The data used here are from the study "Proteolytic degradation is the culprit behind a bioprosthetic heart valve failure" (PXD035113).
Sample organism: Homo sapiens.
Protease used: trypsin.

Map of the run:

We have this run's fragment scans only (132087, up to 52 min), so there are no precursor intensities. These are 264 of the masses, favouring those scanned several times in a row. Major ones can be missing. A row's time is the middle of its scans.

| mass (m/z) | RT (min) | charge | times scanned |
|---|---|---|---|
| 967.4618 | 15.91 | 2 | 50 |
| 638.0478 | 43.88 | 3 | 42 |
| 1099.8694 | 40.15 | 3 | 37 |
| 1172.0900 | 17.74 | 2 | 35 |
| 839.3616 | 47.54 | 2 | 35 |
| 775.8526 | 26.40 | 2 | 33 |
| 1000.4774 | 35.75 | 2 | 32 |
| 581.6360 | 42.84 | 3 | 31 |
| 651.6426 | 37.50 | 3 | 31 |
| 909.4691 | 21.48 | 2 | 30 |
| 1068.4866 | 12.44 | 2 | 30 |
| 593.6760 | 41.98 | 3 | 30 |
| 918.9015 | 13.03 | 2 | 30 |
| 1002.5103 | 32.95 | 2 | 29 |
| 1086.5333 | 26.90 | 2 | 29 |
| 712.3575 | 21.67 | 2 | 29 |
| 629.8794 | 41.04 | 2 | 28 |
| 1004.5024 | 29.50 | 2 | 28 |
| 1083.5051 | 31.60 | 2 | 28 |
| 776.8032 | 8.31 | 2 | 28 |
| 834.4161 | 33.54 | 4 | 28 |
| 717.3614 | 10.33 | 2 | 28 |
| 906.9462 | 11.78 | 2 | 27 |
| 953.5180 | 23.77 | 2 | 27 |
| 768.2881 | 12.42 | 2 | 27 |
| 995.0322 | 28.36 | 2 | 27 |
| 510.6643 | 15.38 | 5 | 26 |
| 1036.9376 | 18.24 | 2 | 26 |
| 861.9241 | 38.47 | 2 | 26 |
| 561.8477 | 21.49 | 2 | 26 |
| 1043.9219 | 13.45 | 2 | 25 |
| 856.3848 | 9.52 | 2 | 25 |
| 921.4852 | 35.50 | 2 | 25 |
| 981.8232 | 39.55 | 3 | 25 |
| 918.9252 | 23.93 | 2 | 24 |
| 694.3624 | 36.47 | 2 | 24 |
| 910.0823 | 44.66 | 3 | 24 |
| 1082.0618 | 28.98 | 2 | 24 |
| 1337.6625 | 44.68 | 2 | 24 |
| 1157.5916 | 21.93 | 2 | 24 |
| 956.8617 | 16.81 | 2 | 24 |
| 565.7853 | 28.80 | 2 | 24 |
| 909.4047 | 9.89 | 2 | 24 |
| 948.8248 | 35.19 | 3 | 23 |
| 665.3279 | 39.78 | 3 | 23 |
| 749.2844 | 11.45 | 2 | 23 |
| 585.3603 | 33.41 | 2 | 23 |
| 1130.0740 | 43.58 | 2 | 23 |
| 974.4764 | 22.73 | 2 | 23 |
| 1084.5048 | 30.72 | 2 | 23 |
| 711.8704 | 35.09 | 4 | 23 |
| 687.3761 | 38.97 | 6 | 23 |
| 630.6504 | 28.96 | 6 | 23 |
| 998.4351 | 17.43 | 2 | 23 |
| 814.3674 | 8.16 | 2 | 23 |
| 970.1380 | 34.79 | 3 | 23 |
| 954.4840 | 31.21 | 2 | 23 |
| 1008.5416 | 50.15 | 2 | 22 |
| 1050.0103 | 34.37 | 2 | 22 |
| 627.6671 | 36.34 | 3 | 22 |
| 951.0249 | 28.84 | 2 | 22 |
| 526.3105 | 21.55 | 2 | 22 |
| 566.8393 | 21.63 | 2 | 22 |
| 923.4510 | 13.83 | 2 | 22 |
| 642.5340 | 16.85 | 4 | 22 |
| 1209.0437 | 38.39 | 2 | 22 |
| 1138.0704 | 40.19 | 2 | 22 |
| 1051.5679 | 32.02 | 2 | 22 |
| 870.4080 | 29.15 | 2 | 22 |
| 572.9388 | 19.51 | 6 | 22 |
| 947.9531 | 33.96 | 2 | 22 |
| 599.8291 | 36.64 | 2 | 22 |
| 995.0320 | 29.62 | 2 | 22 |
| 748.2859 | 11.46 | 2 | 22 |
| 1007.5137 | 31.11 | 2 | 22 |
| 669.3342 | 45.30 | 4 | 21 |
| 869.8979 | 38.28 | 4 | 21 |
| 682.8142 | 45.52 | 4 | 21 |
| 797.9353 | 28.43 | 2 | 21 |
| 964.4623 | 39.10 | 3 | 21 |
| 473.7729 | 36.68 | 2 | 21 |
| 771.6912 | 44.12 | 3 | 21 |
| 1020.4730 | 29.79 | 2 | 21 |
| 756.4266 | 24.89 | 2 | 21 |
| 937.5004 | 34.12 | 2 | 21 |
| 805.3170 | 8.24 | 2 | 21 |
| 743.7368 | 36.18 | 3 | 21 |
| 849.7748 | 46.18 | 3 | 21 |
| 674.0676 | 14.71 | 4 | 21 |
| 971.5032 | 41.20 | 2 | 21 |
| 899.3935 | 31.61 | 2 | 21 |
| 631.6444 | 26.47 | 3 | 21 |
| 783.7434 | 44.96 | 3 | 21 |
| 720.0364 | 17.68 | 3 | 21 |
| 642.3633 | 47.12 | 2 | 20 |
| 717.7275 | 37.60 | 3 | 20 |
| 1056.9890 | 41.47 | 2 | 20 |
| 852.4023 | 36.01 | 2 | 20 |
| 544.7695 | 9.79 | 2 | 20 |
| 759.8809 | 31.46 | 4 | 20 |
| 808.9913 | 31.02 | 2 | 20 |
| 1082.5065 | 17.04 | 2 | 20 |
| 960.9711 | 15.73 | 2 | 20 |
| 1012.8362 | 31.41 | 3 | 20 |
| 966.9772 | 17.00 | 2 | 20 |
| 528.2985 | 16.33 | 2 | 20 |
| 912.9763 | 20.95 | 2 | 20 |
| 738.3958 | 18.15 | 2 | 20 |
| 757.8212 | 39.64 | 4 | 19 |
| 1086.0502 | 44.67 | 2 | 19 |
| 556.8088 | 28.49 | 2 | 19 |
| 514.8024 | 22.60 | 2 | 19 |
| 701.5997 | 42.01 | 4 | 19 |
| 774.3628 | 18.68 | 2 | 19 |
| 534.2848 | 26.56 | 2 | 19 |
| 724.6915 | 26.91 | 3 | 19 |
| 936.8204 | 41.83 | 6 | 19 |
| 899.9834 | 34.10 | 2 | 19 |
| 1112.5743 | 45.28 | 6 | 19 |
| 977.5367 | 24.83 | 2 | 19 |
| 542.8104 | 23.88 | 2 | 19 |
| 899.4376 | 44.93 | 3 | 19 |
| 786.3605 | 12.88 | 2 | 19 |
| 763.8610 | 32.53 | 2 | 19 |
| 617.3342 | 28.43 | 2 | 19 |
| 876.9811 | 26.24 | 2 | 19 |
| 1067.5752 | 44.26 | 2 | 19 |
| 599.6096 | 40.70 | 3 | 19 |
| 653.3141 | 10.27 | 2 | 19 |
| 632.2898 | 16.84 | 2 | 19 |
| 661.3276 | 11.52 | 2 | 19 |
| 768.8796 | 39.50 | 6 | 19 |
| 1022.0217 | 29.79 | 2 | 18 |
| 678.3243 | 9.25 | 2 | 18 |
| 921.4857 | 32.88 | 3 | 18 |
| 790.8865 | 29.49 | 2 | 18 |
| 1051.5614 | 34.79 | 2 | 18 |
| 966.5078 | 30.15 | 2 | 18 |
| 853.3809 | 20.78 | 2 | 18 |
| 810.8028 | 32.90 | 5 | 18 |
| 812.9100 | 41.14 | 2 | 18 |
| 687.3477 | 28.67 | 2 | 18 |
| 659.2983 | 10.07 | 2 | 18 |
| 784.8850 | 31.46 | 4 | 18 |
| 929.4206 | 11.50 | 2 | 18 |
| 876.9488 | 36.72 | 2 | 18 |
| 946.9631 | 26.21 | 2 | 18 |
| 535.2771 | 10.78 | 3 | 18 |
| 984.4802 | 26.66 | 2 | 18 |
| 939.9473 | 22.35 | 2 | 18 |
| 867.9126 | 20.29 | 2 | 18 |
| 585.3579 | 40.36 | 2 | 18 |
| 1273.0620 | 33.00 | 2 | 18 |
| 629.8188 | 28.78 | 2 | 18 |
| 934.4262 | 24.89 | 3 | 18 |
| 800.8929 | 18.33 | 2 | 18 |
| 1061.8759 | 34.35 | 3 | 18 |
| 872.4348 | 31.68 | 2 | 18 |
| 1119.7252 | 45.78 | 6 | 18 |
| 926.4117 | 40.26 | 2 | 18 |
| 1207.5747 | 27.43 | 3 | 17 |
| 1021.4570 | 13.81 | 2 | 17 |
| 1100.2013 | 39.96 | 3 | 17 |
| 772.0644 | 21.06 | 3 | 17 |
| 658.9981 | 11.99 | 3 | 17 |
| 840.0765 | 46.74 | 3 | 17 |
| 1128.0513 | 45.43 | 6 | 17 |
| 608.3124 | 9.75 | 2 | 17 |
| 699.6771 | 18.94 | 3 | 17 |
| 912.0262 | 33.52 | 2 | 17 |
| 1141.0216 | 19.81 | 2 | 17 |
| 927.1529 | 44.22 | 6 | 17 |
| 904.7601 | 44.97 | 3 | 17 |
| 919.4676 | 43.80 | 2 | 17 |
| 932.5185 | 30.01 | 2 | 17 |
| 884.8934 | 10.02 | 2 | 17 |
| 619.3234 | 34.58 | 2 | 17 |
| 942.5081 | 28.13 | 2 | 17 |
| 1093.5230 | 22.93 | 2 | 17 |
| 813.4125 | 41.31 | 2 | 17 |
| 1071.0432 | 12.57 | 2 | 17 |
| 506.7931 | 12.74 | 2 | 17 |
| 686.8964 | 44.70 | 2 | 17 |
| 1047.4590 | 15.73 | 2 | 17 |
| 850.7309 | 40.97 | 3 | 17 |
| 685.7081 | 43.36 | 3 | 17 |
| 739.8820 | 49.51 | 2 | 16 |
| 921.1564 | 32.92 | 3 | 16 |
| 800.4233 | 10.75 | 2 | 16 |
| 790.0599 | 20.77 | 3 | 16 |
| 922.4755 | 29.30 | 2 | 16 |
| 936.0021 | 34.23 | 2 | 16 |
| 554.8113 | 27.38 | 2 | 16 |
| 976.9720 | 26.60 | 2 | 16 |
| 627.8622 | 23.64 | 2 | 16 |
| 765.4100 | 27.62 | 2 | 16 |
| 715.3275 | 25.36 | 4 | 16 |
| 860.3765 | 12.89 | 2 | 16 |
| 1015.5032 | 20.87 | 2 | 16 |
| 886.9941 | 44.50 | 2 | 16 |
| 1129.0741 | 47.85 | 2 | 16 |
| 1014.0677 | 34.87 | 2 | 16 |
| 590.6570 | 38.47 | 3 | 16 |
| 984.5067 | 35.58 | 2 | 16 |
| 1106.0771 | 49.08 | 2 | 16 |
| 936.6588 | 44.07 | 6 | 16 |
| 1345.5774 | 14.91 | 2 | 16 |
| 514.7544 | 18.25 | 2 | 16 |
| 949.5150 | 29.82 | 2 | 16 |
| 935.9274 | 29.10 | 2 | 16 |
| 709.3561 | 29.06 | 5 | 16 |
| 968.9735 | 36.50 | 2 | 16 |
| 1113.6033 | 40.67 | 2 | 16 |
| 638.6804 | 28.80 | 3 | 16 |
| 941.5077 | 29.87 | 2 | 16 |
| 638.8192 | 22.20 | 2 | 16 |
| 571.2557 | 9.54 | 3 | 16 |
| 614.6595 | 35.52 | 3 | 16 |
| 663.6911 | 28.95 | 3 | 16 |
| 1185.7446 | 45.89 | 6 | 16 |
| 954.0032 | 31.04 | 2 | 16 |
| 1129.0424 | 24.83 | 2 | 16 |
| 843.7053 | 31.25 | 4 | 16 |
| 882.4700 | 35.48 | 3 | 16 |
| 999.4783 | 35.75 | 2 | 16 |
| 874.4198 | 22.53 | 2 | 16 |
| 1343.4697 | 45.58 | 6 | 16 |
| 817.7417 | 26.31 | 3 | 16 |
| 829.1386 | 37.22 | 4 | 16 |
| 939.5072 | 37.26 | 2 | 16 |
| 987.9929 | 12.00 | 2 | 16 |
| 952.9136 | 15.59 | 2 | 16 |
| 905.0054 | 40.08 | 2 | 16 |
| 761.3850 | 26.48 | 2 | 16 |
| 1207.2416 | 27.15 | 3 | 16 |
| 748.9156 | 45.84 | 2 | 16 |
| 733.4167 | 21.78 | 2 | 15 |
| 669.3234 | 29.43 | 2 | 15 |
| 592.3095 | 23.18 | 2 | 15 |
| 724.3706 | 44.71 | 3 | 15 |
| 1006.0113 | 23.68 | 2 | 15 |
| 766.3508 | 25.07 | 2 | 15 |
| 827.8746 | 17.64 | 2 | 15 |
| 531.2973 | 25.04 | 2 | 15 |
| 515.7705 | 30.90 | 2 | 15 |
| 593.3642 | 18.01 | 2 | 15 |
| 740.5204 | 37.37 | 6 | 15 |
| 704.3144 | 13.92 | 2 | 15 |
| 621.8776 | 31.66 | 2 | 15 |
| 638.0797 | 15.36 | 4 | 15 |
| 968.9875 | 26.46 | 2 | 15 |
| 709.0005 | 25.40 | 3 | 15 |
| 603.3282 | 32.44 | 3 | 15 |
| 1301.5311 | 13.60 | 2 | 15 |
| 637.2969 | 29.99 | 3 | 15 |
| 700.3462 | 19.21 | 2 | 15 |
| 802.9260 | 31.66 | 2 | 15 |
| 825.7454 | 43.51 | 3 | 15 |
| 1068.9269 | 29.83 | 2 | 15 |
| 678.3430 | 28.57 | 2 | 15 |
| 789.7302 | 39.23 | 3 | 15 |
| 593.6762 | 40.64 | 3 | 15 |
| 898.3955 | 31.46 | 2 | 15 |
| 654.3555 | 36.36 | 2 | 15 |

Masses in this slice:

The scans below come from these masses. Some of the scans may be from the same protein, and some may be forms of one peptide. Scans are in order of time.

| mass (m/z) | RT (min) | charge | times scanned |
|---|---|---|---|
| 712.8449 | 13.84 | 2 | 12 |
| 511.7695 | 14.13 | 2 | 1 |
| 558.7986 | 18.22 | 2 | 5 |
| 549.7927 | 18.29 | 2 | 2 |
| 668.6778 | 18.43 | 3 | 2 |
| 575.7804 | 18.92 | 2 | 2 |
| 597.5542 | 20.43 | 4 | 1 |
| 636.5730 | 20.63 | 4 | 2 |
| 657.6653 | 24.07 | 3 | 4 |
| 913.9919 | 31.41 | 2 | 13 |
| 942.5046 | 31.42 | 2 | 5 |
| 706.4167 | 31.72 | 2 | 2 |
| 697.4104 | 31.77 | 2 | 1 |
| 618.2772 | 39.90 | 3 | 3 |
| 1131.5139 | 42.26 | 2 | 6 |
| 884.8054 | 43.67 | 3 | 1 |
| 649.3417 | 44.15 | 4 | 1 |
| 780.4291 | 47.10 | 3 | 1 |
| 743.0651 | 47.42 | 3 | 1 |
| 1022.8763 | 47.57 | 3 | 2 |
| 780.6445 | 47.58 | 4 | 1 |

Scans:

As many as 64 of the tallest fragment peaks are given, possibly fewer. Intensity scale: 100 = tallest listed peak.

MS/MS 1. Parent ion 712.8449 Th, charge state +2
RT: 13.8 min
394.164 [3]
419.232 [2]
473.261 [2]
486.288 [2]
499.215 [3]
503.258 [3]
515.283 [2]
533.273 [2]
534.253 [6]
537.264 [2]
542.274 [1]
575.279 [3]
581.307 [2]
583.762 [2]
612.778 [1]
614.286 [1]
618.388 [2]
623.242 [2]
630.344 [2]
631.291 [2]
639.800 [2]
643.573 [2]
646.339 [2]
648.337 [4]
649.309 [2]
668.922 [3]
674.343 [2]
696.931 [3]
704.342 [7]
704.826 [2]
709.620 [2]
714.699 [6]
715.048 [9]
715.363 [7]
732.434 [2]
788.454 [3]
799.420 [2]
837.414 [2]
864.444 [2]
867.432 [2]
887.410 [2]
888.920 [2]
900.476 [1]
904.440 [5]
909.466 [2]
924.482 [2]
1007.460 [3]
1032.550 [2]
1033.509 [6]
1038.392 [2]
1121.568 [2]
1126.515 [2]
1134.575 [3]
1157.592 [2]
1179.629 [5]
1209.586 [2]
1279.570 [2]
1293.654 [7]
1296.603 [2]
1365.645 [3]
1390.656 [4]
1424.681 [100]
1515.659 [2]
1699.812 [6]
Proposed sequence: MNFKQELN(+0.98)GNTK
Estimated confidence: fairly confident
Other candidates: none in contention
From: Apolipoprotein B-100 (APOB, P04114)
Fragment assignments:
- y4, 419.232
- y5, 534.253
- y10-H2O(2+), 581.307
- b5-H2O, 631.291
- b11(2+), 639.800
- b5, 649.309
- precursor-NH3(2+), 704.342
- y8-NH3, 887.410
- y8, 904.440
- y9, 1032.550
- y10, 1179.629
- y11, 1293.654

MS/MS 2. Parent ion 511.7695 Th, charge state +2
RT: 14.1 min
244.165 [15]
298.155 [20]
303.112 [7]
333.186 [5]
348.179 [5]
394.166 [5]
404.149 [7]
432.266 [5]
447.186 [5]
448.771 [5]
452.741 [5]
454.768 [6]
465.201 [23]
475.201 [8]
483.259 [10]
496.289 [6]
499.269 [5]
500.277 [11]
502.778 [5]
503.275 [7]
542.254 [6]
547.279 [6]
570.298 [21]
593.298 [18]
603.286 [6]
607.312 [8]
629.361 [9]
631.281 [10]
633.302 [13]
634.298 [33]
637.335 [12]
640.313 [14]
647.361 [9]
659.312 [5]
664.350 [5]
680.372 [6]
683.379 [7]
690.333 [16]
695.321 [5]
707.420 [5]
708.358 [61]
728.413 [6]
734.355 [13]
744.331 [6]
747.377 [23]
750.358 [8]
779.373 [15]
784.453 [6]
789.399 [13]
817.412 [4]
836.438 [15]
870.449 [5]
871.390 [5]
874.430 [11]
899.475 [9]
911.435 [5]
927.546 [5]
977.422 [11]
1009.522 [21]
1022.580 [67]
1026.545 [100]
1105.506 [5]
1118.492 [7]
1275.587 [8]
Proposed sequence: WKTTFDPK
Estimated confidence: confident
Other candidates: none in contention
From: Plasma protease C1 inhibitor (SERPING1, P05155)
Fragment assignments:
- y2, 244.165
- b2-NH3, 298.155
- b4-H2O, 499.269
- y5, 607.312
- b5, 664.350
- y6-H2O, 690.333
- y6, 708.358
- b6, 779.373
- y7, 836.438

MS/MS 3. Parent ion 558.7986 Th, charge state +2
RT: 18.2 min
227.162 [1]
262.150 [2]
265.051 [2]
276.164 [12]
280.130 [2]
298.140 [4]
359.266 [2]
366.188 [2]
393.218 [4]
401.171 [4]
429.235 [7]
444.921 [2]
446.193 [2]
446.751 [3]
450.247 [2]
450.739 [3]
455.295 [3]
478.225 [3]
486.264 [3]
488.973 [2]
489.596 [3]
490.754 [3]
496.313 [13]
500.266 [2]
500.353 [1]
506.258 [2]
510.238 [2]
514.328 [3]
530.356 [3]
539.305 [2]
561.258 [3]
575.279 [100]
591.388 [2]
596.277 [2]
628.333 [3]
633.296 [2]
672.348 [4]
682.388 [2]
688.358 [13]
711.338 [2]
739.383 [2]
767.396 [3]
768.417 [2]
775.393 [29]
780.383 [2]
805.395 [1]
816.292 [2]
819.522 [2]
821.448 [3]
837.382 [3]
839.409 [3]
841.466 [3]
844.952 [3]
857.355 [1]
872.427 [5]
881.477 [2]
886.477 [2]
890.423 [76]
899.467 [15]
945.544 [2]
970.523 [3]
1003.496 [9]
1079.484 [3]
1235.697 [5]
Proposed sequence: LLDSLPSDTR
Estimated confidence: confident
Other candidates: none in contention
From: Plasma protease C1 inhibitor (SERPING1, P05155)
Fragment assignments:
- y2, 276.164
- b4, 429.235
- y4, 478.225
- y5, 575.279
- y6, 688.358
- y7, 775.393
- y8-H2O, 872.427
- y8, 890.423
- y9, 1003.496

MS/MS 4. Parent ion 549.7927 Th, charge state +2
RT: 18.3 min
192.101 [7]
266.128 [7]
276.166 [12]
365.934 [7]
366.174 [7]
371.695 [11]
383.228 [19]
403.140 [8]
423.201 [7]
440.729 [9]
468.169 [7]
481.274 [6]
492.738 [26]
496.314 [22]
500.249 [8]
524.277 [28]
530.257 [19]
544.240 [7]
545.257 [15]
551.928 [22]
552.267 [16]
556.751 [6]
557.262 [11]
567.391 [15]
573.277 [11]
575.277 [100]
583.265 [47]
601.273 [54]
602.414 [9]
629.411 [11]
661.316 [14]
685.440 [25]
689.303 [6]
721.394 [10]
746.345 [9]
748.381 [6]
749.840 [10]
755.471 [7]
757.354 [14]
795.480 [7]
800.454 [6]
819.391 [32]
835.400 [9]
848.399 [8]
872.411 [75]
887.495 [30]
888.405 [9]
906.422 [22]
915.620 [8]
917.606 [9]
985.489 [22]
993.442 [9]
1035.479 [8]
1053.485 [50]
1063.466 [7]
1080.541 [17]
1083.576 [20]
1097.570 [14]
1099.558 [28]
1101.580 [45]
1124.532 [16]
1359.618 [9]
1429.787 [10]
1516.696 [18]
Proposed sequence: LLD(-18.01)SLPSDTR
Estimated confidence: doubtful
Other candidates: LLDS(-18.01)LPSDTR, doubtful
From: Plasma protease C1 inhibitor (SERPING1, P05155), if the peptide is right
Fragment assignments (first sequence):
- y2, 276.166
- y5-H2O, 557.262
- y5, 575.277
- y8, 872.411
- y9, 985.489

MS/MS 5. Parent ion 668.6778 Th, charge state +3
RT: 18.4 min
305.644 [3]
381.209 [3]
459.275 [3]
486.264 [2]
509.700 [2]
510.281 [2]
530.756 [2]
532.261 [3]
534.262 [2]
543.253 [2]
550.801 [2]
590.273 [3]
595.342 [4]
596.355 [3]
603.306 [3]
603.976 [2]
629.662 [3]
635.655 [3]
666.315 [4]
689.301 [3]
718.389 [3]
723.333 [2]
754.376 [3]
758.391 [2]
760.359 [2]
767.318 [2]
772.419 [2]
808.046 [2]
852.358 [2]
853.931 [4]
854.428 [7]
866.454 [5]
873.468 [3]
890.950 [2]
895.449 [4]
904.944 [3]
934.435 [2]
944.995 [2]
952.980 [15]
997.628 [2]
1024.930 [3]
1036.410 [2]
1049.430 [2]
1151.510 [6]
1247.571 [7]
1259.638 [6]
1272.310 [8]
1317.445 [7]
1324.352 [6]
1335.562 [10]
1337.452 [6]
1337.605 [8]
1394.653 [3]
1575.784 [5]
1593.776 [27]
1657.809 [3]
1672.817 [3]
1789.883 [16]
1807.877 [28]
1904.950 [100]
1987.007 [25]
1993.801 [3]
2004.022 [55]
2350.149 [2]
Proposed sequence: VPTISINKTDGC(+57.02)HAYLSK
Estimated confidence: fairly confident
Other candidates: none in contention
From: Adenylyl cyclase-associated protein 1 (CAP1, Q01518)
Fragment assignments:
- y16(3+), 603.306
- y17(3+), 635.655
- y6, 718.389
- y15(2+), 853.931
- y15(2+)+i, 854.428
- y16-H2O(2+), 895.449
- y17(2+), 952.980
- y10, 1151.510
- y14-H2O, 1575.784
- y14, 1593.776
- b15, 1657.809
- y16-H2O, 1789.883
- y16, 1807.877
- y17, 1904.950
- precursor, 2004.022

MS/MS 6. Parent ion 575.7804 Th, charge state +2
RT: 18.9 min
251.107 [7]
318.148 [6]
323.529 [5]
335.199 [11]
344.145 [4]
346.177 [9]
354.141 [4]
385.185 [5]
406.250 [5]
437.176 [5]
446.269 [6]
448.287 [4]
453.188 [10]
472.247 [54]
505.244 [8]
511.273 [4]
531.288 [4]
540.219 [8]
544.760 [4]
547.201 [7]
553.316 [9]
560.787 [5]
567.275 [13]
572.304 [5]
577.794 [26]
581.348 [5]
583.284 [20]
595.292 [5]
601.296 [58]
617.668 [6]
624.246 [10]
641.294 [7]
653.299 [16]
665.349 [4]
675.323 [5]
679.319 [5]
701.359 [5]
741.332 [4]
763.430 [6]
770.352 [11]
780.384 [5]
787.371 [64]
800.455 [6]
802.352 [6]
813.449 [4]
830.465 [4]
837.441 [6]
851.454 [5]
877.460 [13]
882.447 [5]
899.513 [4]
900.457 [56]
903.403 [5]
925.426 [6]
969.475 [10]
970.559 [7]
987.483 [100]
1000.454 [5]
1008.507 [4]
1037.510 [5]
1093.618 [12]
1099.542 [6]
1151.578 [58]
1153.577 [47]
Proposed sequence: YSLWEHSTK
Estimated confidence: confident
Other candidates: none in contention
From: Apolipoprotein B-100 (APOB, P04114)
Fragment assignments:
- b2, 251.107
- y3, 335.199
- b3-H2O, 346.177
- int. EHS, 354.141
- y6-H2O(2+), 385.185
- int. WEH, 453.188
- y4, 472.247
- int. WEHS, 540.219
- precursor-NH3(2+), 567.275
- y5-H2O, 583.284
- y5, 601.296
- b5, 679.319
- y6-NH3, 770.352
- y6, 787.371
- y7-H2O, 882.447
- y7, 900.457
- b7, 903.403
- y8-H2O, 969.475
- y8, 987.483

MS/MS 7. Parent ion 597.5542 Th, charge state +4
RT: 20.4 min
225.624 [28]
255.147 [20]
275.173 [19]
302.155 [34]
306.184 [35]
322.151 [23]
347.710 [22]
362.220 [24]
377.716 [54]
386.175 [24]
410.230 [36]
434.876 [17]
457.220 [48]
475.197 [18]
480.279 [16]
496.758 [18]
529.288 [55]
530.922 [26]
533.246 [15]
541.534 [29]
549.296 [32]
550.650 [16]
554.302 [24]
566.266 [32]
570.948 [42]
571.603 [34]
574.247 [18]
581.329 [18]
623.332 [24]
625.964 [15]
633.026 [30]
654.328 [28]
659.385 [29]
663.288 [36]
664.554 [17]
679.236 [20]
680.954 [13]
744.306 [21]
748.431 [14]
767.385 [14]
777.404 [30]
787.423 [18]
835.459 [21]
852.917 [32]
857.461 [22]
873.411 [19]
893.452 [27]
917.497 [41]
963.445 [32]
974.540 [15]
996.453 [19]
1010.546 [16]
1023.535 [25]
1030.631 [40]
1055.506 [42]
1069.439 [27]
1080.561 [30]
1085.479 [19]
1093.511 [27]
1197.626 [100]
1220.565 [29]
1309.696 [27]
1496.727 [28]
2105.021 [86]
Proposed sequence: PLAFTFSHDYKGSTSHHLVSR
Estimated confidence: leaning
Other candidates: none in contention
From: Apolipoprotein B-100 (APOB, P04114), if the peptide is right
Fragment assignments:
- y5(2+), 306.184
- y15(3+), 570.948
- b11(2+), 654.328
- y6, 748.431
- y7, 835.459
- y9, 1023.535
- y10, 1080.561

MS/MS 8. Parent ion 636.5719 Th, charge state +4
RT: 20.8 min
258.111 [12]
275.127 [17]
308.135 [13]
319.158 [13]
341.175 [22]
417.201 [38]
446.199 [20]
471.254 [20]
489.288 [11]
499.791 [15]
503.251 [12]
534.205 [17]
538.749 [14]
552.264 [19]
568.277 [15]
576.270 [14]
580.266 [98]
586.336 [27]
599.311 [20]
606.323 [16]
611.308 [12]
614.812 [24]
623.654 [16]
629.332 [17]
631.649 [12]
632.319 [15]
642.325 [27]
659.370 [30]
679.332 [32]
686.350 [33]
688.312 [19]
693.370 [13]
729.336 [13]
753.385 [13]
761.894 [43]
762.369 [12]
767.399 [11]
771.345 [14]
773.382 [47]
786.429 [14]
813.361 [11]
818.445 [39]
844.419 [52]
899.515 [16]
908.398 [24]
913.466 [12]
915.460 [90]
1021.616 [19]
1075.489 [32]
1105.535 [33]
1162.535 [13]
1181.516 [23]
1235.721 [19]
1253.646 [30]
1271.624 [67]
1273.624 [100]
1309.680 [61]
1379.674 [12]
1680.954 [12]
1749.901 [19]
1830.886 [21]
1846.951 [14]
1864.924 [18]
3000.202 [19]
Proposed sequence: HHAAYVNN(+0.98)LNVTEEKYQEALAK
Estimated confidence: tentative
Other candidates: HHAAYVN(+0.98)NLNVTEEKYQEALAK, doubtful; HHAAYVNNLNVTEEKYQEALAK picked at isotope +1, doubtful
From: Superoxide dismutase [Mn], mitochondrial (SOD2, P04179)
Fragment assignments (first sequence):
- b2, 275.127
- b4, 417.201
- b8-NH3(2+), 446.199
- b10(2+), 568.277
- b5, 580.266
- precursor-NH3(4+), 632.319
- y6, 659.370
- b6, 679.332
- y13-NH3(2+), 753.385
- y13(2+), 761.894
- y14(2+), 818.445
- b8, 908.398
- y11, 1309.680
- y16-H2O, 1846.951
- y16, 1864.924

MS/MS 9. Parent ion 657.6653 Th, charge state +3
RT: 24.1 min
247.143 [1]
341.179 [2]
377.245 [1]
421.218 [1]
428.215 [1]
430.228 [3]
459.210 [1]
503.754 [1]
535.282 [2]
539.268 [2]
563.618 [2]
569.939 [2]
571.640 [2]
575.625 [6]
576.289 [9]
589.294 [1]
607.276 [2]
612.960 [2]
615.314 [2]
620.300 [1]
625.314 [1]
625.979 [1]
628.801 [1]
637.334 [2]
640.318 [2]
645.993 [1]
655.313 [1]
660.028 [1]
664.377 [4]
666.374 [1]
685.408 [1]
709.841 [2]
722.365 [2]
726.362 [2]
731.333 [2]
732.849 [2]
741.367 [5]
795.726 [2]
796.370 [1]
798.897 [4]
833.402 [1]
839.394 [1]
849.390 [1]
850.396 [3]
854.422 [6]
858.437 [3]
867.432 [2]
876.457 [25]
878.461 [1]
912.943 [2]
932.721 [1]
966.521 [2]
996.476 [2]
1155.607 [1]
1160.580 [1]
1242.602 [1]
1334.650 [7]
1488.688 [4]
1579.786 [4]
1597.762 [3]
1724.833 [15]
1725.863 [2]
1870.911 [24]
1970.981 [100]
Proposed sequence: VFKDFSELEPDKFQNK
Estimated confidence: fairly confident
Other candidates: none in contention
From: Glycogen phosphorylase, liver form (PYGL, P06737)
Fragment assignments:
- b2, 247.143
- int. PDK, 341.179
- int. SELE, 459.210
- b9-H2O(2+), 539.268
- y14(3+), 575.625
- y10-H2O(2+), 615.314
- b5, 637.334
- y5, 664.377
- b12-NH3(2+), 709.841
- y12-NH3(2+), 732.849
- y12(2+), 741.367
- y14-NH3(2+), 854.422
- y7, 876.457
- b15(2+), 912.943
- y11, 1334.650
- y14, 1724.833
- precursor, 1970.981

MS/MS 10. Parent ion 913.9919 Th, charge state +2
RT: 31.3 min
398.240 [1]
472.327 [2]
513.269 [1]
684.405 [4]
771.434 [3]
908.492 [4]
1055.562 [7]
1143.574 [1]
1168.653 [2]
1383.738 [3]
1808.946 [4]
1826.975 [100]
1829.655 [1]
Proposed sequence: GVTSVSQIFHSPDLAIR
Estimated confidence: fairly confident
Other candidates: none in contention
From: Plasma protease C1 inhibitor (SERPING1, P05155)
Fragment assignments:
- y4, 472.327
- b6-H2O, 513.269
- y6, 684.405
- y7, 771.434
- y8, 908.492
- y9, 1055.562
- b11, 1143.574
- y10, 1168.653
- y12, 1383.738
- precursor, 1826.975

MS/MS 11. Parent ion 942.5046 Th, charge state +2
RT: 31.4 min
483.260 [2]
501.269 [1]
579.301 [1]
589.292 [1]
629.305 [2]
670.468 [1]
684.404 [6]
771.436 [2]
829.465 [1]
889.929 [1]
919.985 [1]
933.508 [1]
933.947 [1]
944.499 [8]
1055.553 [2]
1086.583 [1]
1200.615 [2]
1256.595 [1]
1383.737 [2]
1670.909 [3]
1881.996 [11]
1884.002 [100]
Proposed sequence: (+57.02)-GVTSVSQIFHSPDLAIR
Estimated confidence: doubtful
Other candidates: none in contention
From: Plasma protease C1 inhibitor (SERPING1, P05155), if the peptide is right
Fragment assignments:
- b5-H2O, 483.260
- b5, 501.269
- y6, 684.404
- y7, 771.436
- precursor-H2O(2+), 933.508
- y9, 1055.553
- b11, 1200.615
- y12, 1383.737
- y15, 1670.909
- precursor, 1884.002

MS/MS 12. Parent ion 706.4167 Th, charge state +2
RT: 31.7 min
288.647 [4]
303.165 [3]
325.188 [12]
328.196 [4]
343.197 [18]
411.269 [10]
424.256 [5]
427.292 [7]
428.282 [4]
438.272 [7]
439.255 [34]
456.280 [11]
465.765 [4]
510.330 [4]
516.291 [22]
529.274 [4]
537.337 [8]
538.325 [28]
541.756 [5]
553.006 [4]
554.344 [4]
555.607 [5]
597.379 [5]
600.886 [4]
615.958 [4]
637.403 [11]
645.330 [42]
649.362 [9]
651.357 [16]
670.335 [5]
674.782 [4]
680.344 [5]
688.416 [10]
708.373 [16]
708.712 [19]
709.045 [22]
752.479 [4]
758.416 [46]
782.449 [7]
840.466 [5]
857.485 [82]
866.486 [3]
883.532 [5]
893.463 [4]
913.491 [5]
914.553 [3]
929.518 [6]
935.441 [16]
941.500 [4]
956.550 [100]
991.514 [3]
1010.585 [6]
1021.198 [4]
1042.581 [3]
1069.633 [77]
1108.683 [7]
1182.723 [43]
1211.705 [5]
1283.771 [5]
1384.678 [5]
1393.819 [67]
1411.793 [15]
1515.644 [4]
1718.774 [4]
Proposed sequence: QTIIVVLENVQR
Estimated confidence: confident
Other candidates: none in contention
From: Apolipoprotein B-100 (APOB, P04114)
Fragment assignments:
- b3-H2O, 325.188
- b3, 343.197
- int. TIIV, 427.292
- b4-H2O, 438.272
- b4-NH3, 439.255
- b4, 456.280
- y4, 516.291
- b5-H2O, 537.337
- b5-NH3, 538.325
- y5, 645.330
- y6, 758.416
- y7-NH3, 840.466
- y7, 857.485
- y8, 956.550
- b9, 1010.585
- y9, 1069.633
- y10, 1182.723
- y11, 1283.771

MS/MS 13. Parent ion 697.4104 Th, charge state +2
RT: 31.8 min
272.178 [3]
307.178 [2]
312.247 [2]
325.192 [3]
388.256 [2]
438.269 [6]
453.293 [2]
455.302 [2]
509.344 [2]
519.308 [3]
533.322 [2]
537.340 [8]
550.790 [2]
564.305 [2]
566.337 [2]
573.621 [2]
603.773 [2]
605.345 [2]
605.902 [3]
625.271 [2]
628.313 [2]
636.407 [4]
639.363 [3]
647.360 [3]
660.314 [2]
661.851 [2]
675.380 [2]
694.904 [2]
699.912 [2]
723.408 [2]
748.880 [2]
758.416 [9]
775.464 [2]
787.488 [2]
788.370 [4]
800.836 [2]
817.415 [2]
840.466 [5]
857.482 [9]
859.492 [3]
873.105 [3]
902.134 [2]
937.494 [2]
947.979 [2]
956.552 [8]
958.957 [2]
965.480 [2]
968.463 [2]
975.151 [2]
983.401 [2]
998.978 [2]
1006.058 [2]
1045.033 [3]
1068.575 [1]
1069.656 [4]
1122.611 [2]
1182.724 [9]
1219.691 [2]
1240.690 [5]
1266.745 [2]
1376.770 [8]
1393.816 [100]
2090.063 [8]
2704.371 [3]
Against scan 12, this peptide measures about 18.01 Da lighter. Recurring here: that scan's y6, y7, y8 and y10. Moved by the same mass: scan 12's b3 to 325.192, b4 to 438.269.
Proposed sequence: QT(-18.01)IIVVLENVQR
Estimated confidence: fairly confident
Other candidates: none in contention
From: Apolipoprotein B-100 (APOB, P04114)
Fragment assignments:
- b3-H2O, 307.178
- b3, 325.192
- b4, 438.269
- a5, 509.344
- b5, 537.340
- y5-NH3, 628.313
- b6, 636.407
- y6, 758.416
- y7-NH3, 840.466
- y7, 857.482
- y8, 956.552
- y10, 1182.724
- b11, 1219.691
- precursor, 1393.816

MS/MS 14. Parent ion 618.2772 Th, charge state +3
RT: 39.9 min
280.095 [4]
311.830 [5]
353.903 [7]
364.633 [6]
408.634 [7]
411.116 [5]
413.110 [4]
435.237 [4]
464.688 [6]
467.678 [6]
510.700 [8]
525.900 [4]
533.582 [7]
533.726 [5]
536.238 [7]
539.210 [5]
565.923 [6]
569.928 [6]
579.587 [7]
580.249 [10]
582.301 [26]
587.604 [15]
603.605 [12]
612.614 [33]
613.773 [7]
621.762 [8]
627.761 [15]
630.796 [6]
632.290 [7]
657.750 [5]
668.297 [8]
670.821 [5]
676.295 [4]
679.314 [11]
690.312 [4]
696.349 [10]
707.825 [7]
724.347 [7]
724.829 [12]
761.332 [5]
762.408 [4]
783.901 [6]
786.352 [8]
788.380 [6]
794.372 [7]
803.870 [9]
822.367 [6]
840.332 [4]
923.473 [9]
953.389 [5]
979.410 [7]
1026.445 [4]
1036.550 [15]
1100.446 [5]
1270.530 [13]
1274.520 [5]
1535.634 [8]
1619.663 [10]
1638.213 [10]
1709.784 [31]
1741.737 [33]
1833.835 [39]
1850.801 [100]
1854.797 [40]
Proposed sequence: none found

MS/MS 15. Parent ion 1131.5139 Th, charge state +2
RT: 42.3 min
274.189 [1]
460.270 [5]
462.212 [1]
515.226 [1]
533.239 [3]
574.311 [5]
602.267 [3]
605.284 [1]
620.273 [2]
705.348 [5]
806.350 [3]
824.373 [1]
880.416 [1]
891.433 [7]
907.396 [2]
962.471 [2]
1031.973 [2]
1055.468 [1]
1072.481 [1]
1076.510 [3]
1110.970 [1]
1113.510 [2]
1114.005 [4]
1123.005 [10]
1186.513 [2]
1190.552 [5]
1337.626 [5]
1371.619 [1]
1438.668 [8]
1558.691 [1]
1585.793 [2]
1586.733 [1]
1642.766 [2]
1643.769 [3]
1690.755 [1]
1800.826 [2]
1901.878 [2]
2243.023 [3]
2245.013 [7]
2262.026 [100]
Proposed sequence: LSC(+57.02)ATSGFTFSAFYMEWVR picked at isotope +2
Estimated confidence: fairly confident
Other candidates: none in contention
Fragment assignments:
- y2, 274.189
- y3, 460.270
- b5-H2O, 515.226
- b5, 533.239
- b6-H2O, 602.267
- b6, 620.273
- b8-H2O, 806.350
- b8, 824.373
- b9-H2O, 907.396
- b10, 1072.481

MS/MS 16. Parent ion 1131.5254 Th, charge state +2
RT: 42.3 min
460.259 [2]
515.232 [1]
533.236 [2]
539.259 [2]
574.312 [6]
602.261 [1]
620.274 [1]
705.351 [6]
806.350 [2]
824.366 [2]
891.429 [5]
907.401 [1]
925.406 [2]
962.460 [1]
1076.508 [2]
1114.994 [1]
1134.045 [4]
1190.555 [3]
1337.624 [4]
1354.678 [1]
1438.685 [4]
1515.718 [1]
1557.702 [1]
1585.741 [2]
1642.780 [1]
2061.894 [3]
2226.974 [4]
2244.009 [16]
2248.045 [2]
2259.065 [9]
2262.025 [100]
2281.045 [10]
Proposed sequence: LSC(+57.02)ATSGFTFSAFYMEWVR picked at isotope +2
Estimated confidence: fairly confident
Other candidates: none in contention
Fragment assignments:
- y3, 460.259
- b5-H2O, 515.232
- b5, 533.236
- b6-H2O, 602.261
- b6, 620.274
- b8-H2O, 806.350
- b8, 824.366
- b9-H2O, 907.401
- b9, 925.406

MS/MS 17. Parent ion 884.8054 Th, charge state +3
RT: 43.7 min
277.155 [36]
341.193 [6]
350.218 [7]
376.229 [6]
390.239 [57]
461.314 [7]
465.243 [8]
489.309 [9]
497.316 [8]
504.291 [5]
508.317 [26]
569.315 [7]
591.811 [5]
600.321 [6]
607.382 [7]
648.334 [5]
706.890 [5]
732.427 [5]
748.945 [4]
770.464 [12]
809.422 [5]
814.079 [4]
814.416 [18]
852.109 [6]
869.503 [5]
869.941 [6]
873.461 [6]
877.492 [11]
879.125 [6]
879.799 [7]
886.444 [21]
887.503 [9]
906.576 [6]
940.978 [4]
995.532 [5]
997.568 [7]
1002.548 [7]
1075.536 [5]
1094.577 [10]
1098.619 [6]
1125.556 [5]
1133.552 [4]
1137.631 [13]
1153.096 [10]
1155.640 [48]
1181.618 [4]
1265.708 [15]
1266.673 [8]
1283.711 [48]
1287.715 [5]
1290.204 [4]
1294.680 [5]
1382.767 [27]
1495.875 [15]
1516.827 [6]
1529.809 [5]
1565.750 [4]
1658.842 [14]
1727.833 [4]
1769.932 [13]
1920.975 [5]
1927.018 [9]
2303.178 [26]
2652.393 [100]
Proposed sequence: VIHDNFGIVEGLMTTVH(+57.02)AITATQK
Estimated confidence: doubtful
Other candidates: none in contention
From: Glyceraldehyde-3-phosphate dehydrogenase (GAPDH, P04406), if the peptide is right
Fragment assignments:
- b3, 350.218
- b4, 465.243
- y9-H2O(2+), 504.291
- y7, 732.427
- y22(3+), 814.079
- b15(2+), 814.416
- precursor-NH3(3+), 879.125
- b9, 995.532
- y20(2+), 1094.577
- b11, 1181.618
- b12, 1294.680
- b17, 1920.975
- y18, 1927.018
- y21, 2303.178
- precursor, 2652.393

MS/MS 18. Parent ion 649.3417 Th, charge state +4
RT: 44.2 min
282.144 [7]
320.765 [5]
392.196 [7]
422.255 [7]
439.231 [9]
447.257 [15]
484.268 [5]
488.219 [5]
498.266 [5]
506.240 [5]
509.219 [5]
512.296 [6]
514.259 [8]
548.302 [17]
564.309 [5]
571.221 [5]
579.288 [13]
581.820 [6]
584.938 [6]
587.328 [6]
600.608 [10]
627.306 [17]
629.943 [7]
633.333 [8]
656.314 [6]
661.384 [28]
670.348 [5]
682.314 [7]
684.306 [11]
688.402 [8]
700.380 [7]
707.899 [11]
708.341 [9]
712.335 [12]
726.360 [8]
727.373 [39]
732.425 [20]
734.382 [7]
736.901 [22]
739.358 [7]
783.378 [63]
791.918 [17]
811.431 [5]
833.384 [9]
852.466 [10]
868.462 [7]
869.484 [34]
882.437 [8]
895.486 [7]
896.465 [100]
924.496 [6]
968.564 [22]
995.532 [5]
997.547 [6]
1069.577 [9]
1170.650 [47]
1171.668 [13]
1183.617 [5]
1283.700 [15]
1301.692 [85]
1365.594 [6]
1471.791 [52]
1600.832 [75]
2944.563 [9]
Proposed sequence: no reliable match

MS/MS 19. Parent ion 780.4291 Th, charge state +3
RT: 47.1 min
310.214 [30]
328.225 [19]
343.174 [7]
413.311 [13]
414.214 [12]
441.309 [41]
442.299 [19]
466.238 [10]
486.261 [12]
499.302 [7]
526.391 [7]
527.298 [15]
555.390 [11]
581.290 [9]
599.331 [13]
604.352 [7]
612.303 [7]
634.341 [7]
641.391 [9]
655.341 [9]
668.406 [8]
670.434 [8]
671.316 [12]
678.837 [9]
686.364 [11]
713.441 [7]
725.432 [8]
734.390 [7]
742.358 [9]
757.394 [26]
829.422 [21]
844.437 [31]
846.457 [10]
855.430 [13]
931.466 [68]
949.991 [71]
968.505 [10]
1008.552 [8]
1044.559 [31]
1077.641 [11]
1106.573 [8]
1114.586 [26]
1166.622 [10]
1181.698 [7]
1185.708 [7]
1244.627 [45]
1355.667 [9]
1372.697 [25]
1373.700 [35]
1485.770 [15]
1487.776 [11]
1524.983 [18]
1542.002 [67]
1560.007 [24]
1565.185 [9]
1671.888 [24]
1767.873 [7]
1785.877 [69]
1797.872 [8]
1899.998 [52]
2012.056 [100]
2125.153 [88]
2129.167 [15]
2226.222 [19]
Proposed sequence: ITLIINWLQEALSSASLAHMK
Estimated confidence: confident
Other candidates: none in contention
From: Apolipoprotein B-100 (APOB, P04114)
Fragment assignments:
- b3-H2O, 310.214
- b3, 328.225
- a4, 413.311
- y8-NH3(2+), 414.214
- b4, 441.309
- y9(2+), 466.238
- int. IINW, 527.298
- y5, 599.331
- y6, 686.364
- y14-H2O(2+), 734.390
- y7, 757.394
- y8, 844.437
- y9, 931.466
- y17(2+), 949.991
- y10, 1044.559
- b9-H2O, 1077.641
- y12, 1244.627
- y13-NH3, 1355.667
- y13, 1372.697
- y13+i, 1373.700
- y14, 1485.770
- y16-H2O, 1767.873
- y16, 1785.877
- y18, 2012.056
- y19, 2125.153
- y20, 2226.222

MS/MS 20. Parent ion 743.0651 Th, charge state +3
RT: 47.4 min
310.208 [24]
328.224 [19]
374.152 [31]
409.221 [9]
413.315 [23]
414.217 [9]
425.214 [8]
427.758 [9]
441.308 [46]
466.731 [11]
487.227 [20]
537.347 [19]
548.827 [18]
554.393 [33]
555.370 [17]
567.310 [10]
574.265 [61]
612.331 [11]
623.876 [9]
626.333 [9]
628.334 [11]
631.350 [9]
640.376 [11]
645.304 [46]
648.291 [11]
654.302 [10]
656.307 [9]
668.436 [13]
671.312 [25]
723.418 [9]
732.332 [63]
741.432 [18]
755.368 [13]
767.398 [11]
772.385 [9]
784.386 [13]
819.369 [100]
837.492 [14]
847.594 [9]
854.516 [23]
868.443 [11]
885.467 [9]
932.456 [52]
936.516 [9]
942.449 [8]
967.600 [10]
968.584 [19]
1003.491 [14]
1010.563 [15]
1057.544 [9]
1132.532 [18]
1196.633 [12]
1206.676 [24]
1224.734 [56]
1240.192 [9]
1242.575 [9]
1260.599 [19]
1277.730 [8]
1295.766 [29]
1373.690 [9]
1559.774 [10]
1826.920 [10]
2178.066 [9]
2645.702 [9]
Compared with scan 19, the neutral mass is about 112.09 Da lighter. Shared peaks include scan 19's b3 and b4. Moved by the same mass: that scan's y6 to 574.265 (y5 here), y7 to 645.304 (y6 here), y8 to 732.332 (y7 here), y9 to 819.369 (y8 here), y10 to 932.456 (y9 here).
Proposed sequence: ITLIINWLQEALSSASLAHM(+15.99)
Estimated confidence: leaning
Other candidates: ITLIINWLQEALSSASLAH(+15.99)M, doubtful
From: Apolipoprotein B-100 (APOB, P04114)
Fragment assignments (first sequence):
- b3, 328.224
- y3, 374.152
- int. SLAH, 409.221
- a4, 413.315
- int. INW, 414.217
- b4, 441.308
- y9(2+), 466.731
- b5, 554.393
- y5, 574.265
- y6, 645.304
- b6, 668.436
- y7, 732.332
- y8-CH4SO, 755.368
- y8, 819.369
- b7-NH3, 837.492
- b7, 854.516
- y9, 932.456
- b8, 967.600
- y10, 1003.491
- y19(2+), 1057.544
- y11, 1132.532
- y12-H2O, 1242.575
- y12, 1260.599
- b11-H2O, 1277.730
- y13, 1373.690

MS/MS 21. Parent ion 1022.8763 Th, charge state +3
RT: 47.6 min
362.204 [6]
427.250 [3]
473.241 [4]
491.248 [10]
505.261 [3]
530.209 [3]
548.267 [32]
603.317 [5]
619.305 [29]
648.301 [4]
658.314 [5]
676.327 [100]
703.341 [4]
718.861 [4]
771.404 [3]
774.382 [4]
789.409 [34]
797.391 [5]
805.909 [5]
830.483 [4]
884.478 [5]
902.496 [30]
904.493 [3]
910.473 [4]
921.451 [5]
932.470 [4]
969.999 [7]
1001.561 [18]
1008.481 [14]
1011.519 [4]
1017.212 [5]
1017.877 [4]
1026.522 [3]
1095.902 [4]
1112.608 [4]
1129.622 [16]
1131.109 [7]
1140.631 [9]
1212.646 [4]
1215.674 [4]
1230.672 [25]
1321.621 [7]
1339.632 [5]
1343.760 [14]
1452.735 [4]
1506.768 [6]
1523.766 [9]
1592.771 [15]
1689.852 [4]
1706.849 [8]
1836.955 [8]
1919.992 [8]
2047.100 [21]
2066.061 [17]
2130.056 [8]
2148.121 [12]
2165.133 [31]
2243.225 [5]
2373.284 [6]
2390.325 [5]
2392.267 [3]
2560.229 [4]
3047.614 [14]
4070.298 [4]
Proposed sequence: KVETNMAFSPFSIASLLTQVLLGAGENTK
Estimated confidence: confident
Other candidates: none in contention
From: Plasma protease C1 inhibitor (SERPING1, P05155)
Fragment assignments:
- y3, 362.204
- y4-H2O, 473.241
- y4, 491.248
- y5, 548.267
- int. PFSIAS, 603.317
- y6, 619.305
- y7-H2O, 658.314
- y7, 676.327
- b6, 703.341
- y8-H2O, 771.404
- b7, 774.382
- y8, 789.409
- b15-NH3(2+), 797.391
- y9-H2O, 884.478
- y9, 902.496
- b17-NH3(2+), 910.473
- b8, 921.451
- y10, 1001.561
- b9, 1008.481
- precursor-NH3(3+), 1017.212
- y11-NH3, 1112.608
- y11, 1129.622
- b21-NH3(2+), 1131.109
- y12-H2O, 1212.646
- y12, 1230.672
- b12-H2O, 1321.621
- b12, 1339.632
- y13, 1343.760
- b13, 1452.735
- b14, 1523.766
- b15-H2O, 1592.771
- b16-NH3, 1706.849
- b17, 1836.955
- b18-H2O, 1919.992
- b19, 2066.061
- b20-NH3, 2148.121
- b20, 2165.133
- b22-H2O, 2373.284

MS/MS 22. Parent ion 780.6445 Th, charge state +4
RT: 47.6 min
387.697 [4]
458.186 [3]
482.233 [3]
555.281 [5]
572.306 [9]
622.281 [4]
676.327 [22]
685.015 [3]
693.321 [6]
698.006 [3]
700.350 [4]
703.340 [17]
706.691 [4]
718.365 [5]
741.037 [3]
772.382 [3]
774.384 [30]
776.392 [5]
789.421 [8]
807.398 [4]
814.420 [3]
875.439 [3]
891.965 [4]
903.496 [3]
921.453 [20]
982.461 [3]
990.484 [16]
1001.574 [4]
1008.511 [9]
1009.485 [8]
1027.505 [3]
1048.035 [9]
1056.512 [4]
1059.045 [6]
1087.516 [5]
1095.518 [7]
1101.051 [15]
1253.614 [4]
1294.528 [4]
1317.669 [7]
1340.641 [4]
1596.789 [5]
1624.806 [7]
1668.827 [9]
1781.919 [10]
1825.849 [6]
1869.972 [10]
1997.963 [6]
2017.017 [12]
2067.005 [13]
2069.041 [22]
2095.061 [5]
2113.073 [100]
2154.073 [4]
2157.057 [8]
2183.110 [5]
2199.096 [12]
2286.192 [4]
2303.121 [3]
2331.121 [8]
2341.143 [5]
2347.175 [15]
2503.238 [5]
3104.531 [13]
Proposed sequence: none found

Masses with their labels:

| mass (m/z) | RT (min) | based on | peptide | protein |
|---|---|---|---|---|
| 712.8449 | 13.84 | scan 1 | MNFKQELN(+0.98)GNTK | APOB |
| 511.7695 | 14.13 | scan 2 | WKTTFDPK | SERPING1 |
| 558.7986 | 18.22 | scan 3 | LLDSLPSDTR | SERPING1 |
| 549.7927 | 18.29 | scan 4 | LLD(-18.01)SLPSDTR (only a guess) | SERPING1, if the peptide is right |
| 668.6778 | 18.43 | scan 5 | VPTISINKTDGC(+57.02)HAYLSK | CAP1 |
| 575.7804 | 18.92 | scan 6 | YSLWEHSTK | APOB |
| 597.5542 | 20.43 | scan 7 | PLAFTFSHDYKGSTSHHLVSR (uncertain) | APOB, if the peptide is right |
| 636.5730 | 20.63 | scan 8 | HHAAYVNN(+0.98)LNVTEEKYQEALAK (modification uncertain) | SOD2 |
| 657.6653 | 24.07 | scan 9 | VFKDFSELEPDKFQNK | PYGL |
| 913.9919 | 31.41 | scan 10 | GVTSVSQIFHSPDLAIR | SERPING1 |
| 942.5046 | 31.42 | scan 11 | (+57.02)-GVTSVSQIFHSPDLAIR (only a guess) | SERPING1, if the peptide is right |
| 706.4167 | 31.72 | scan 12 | QTIIVVLENVQR | APOB |
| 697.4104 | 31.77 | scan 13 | QT(-18.01)IIVVLENVQR | APOB |
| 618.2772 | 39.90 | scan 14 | not assigned | - |
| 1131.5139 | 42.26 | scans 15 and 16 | LSC(+57.02)ATSGFTFSAFYMEWVR picked at isotope +2 | - |
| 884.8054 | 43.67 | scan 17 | VIHDNFGIVEGLMTTVH(+57.02)AITATQK (only a guess) | GAPDH, if the peptide is right |
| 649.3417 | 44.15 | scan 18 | not assigned | - |
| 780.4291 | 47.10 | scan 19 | ITLIINWLQEALSSASLAHMK | APOB |
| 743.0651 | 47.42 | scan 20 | ITLIINWLQEALSSASLAHM(+15.99) (site uncertain) | APOB |
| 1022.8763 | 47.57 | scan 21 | KVETNMAFSPFSIASLLTQVLLGAGENTK | SERPING1 |
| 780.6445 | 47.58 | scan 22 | not assigned | - |

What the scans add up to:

- Scans 1, 6, 12, 13, 19 and 20: 5 peptides of Apolipoprotein B-100 (APOB, P04114). These scans cover residues 2086-2097, 2489-2509, 3438-3449 and 3560-3568 of its 4563 residues. Scan 7 may belong here too.
- Scans 2, 3, 10 and 21: 4 peptides of Plasma protease C1 inhibitor (SERPING1, P05155). These scans cover residues 162-190, 217-233, 277-286 and 299-306 of its 500 residues. Scans 4 and 11 may belong here too.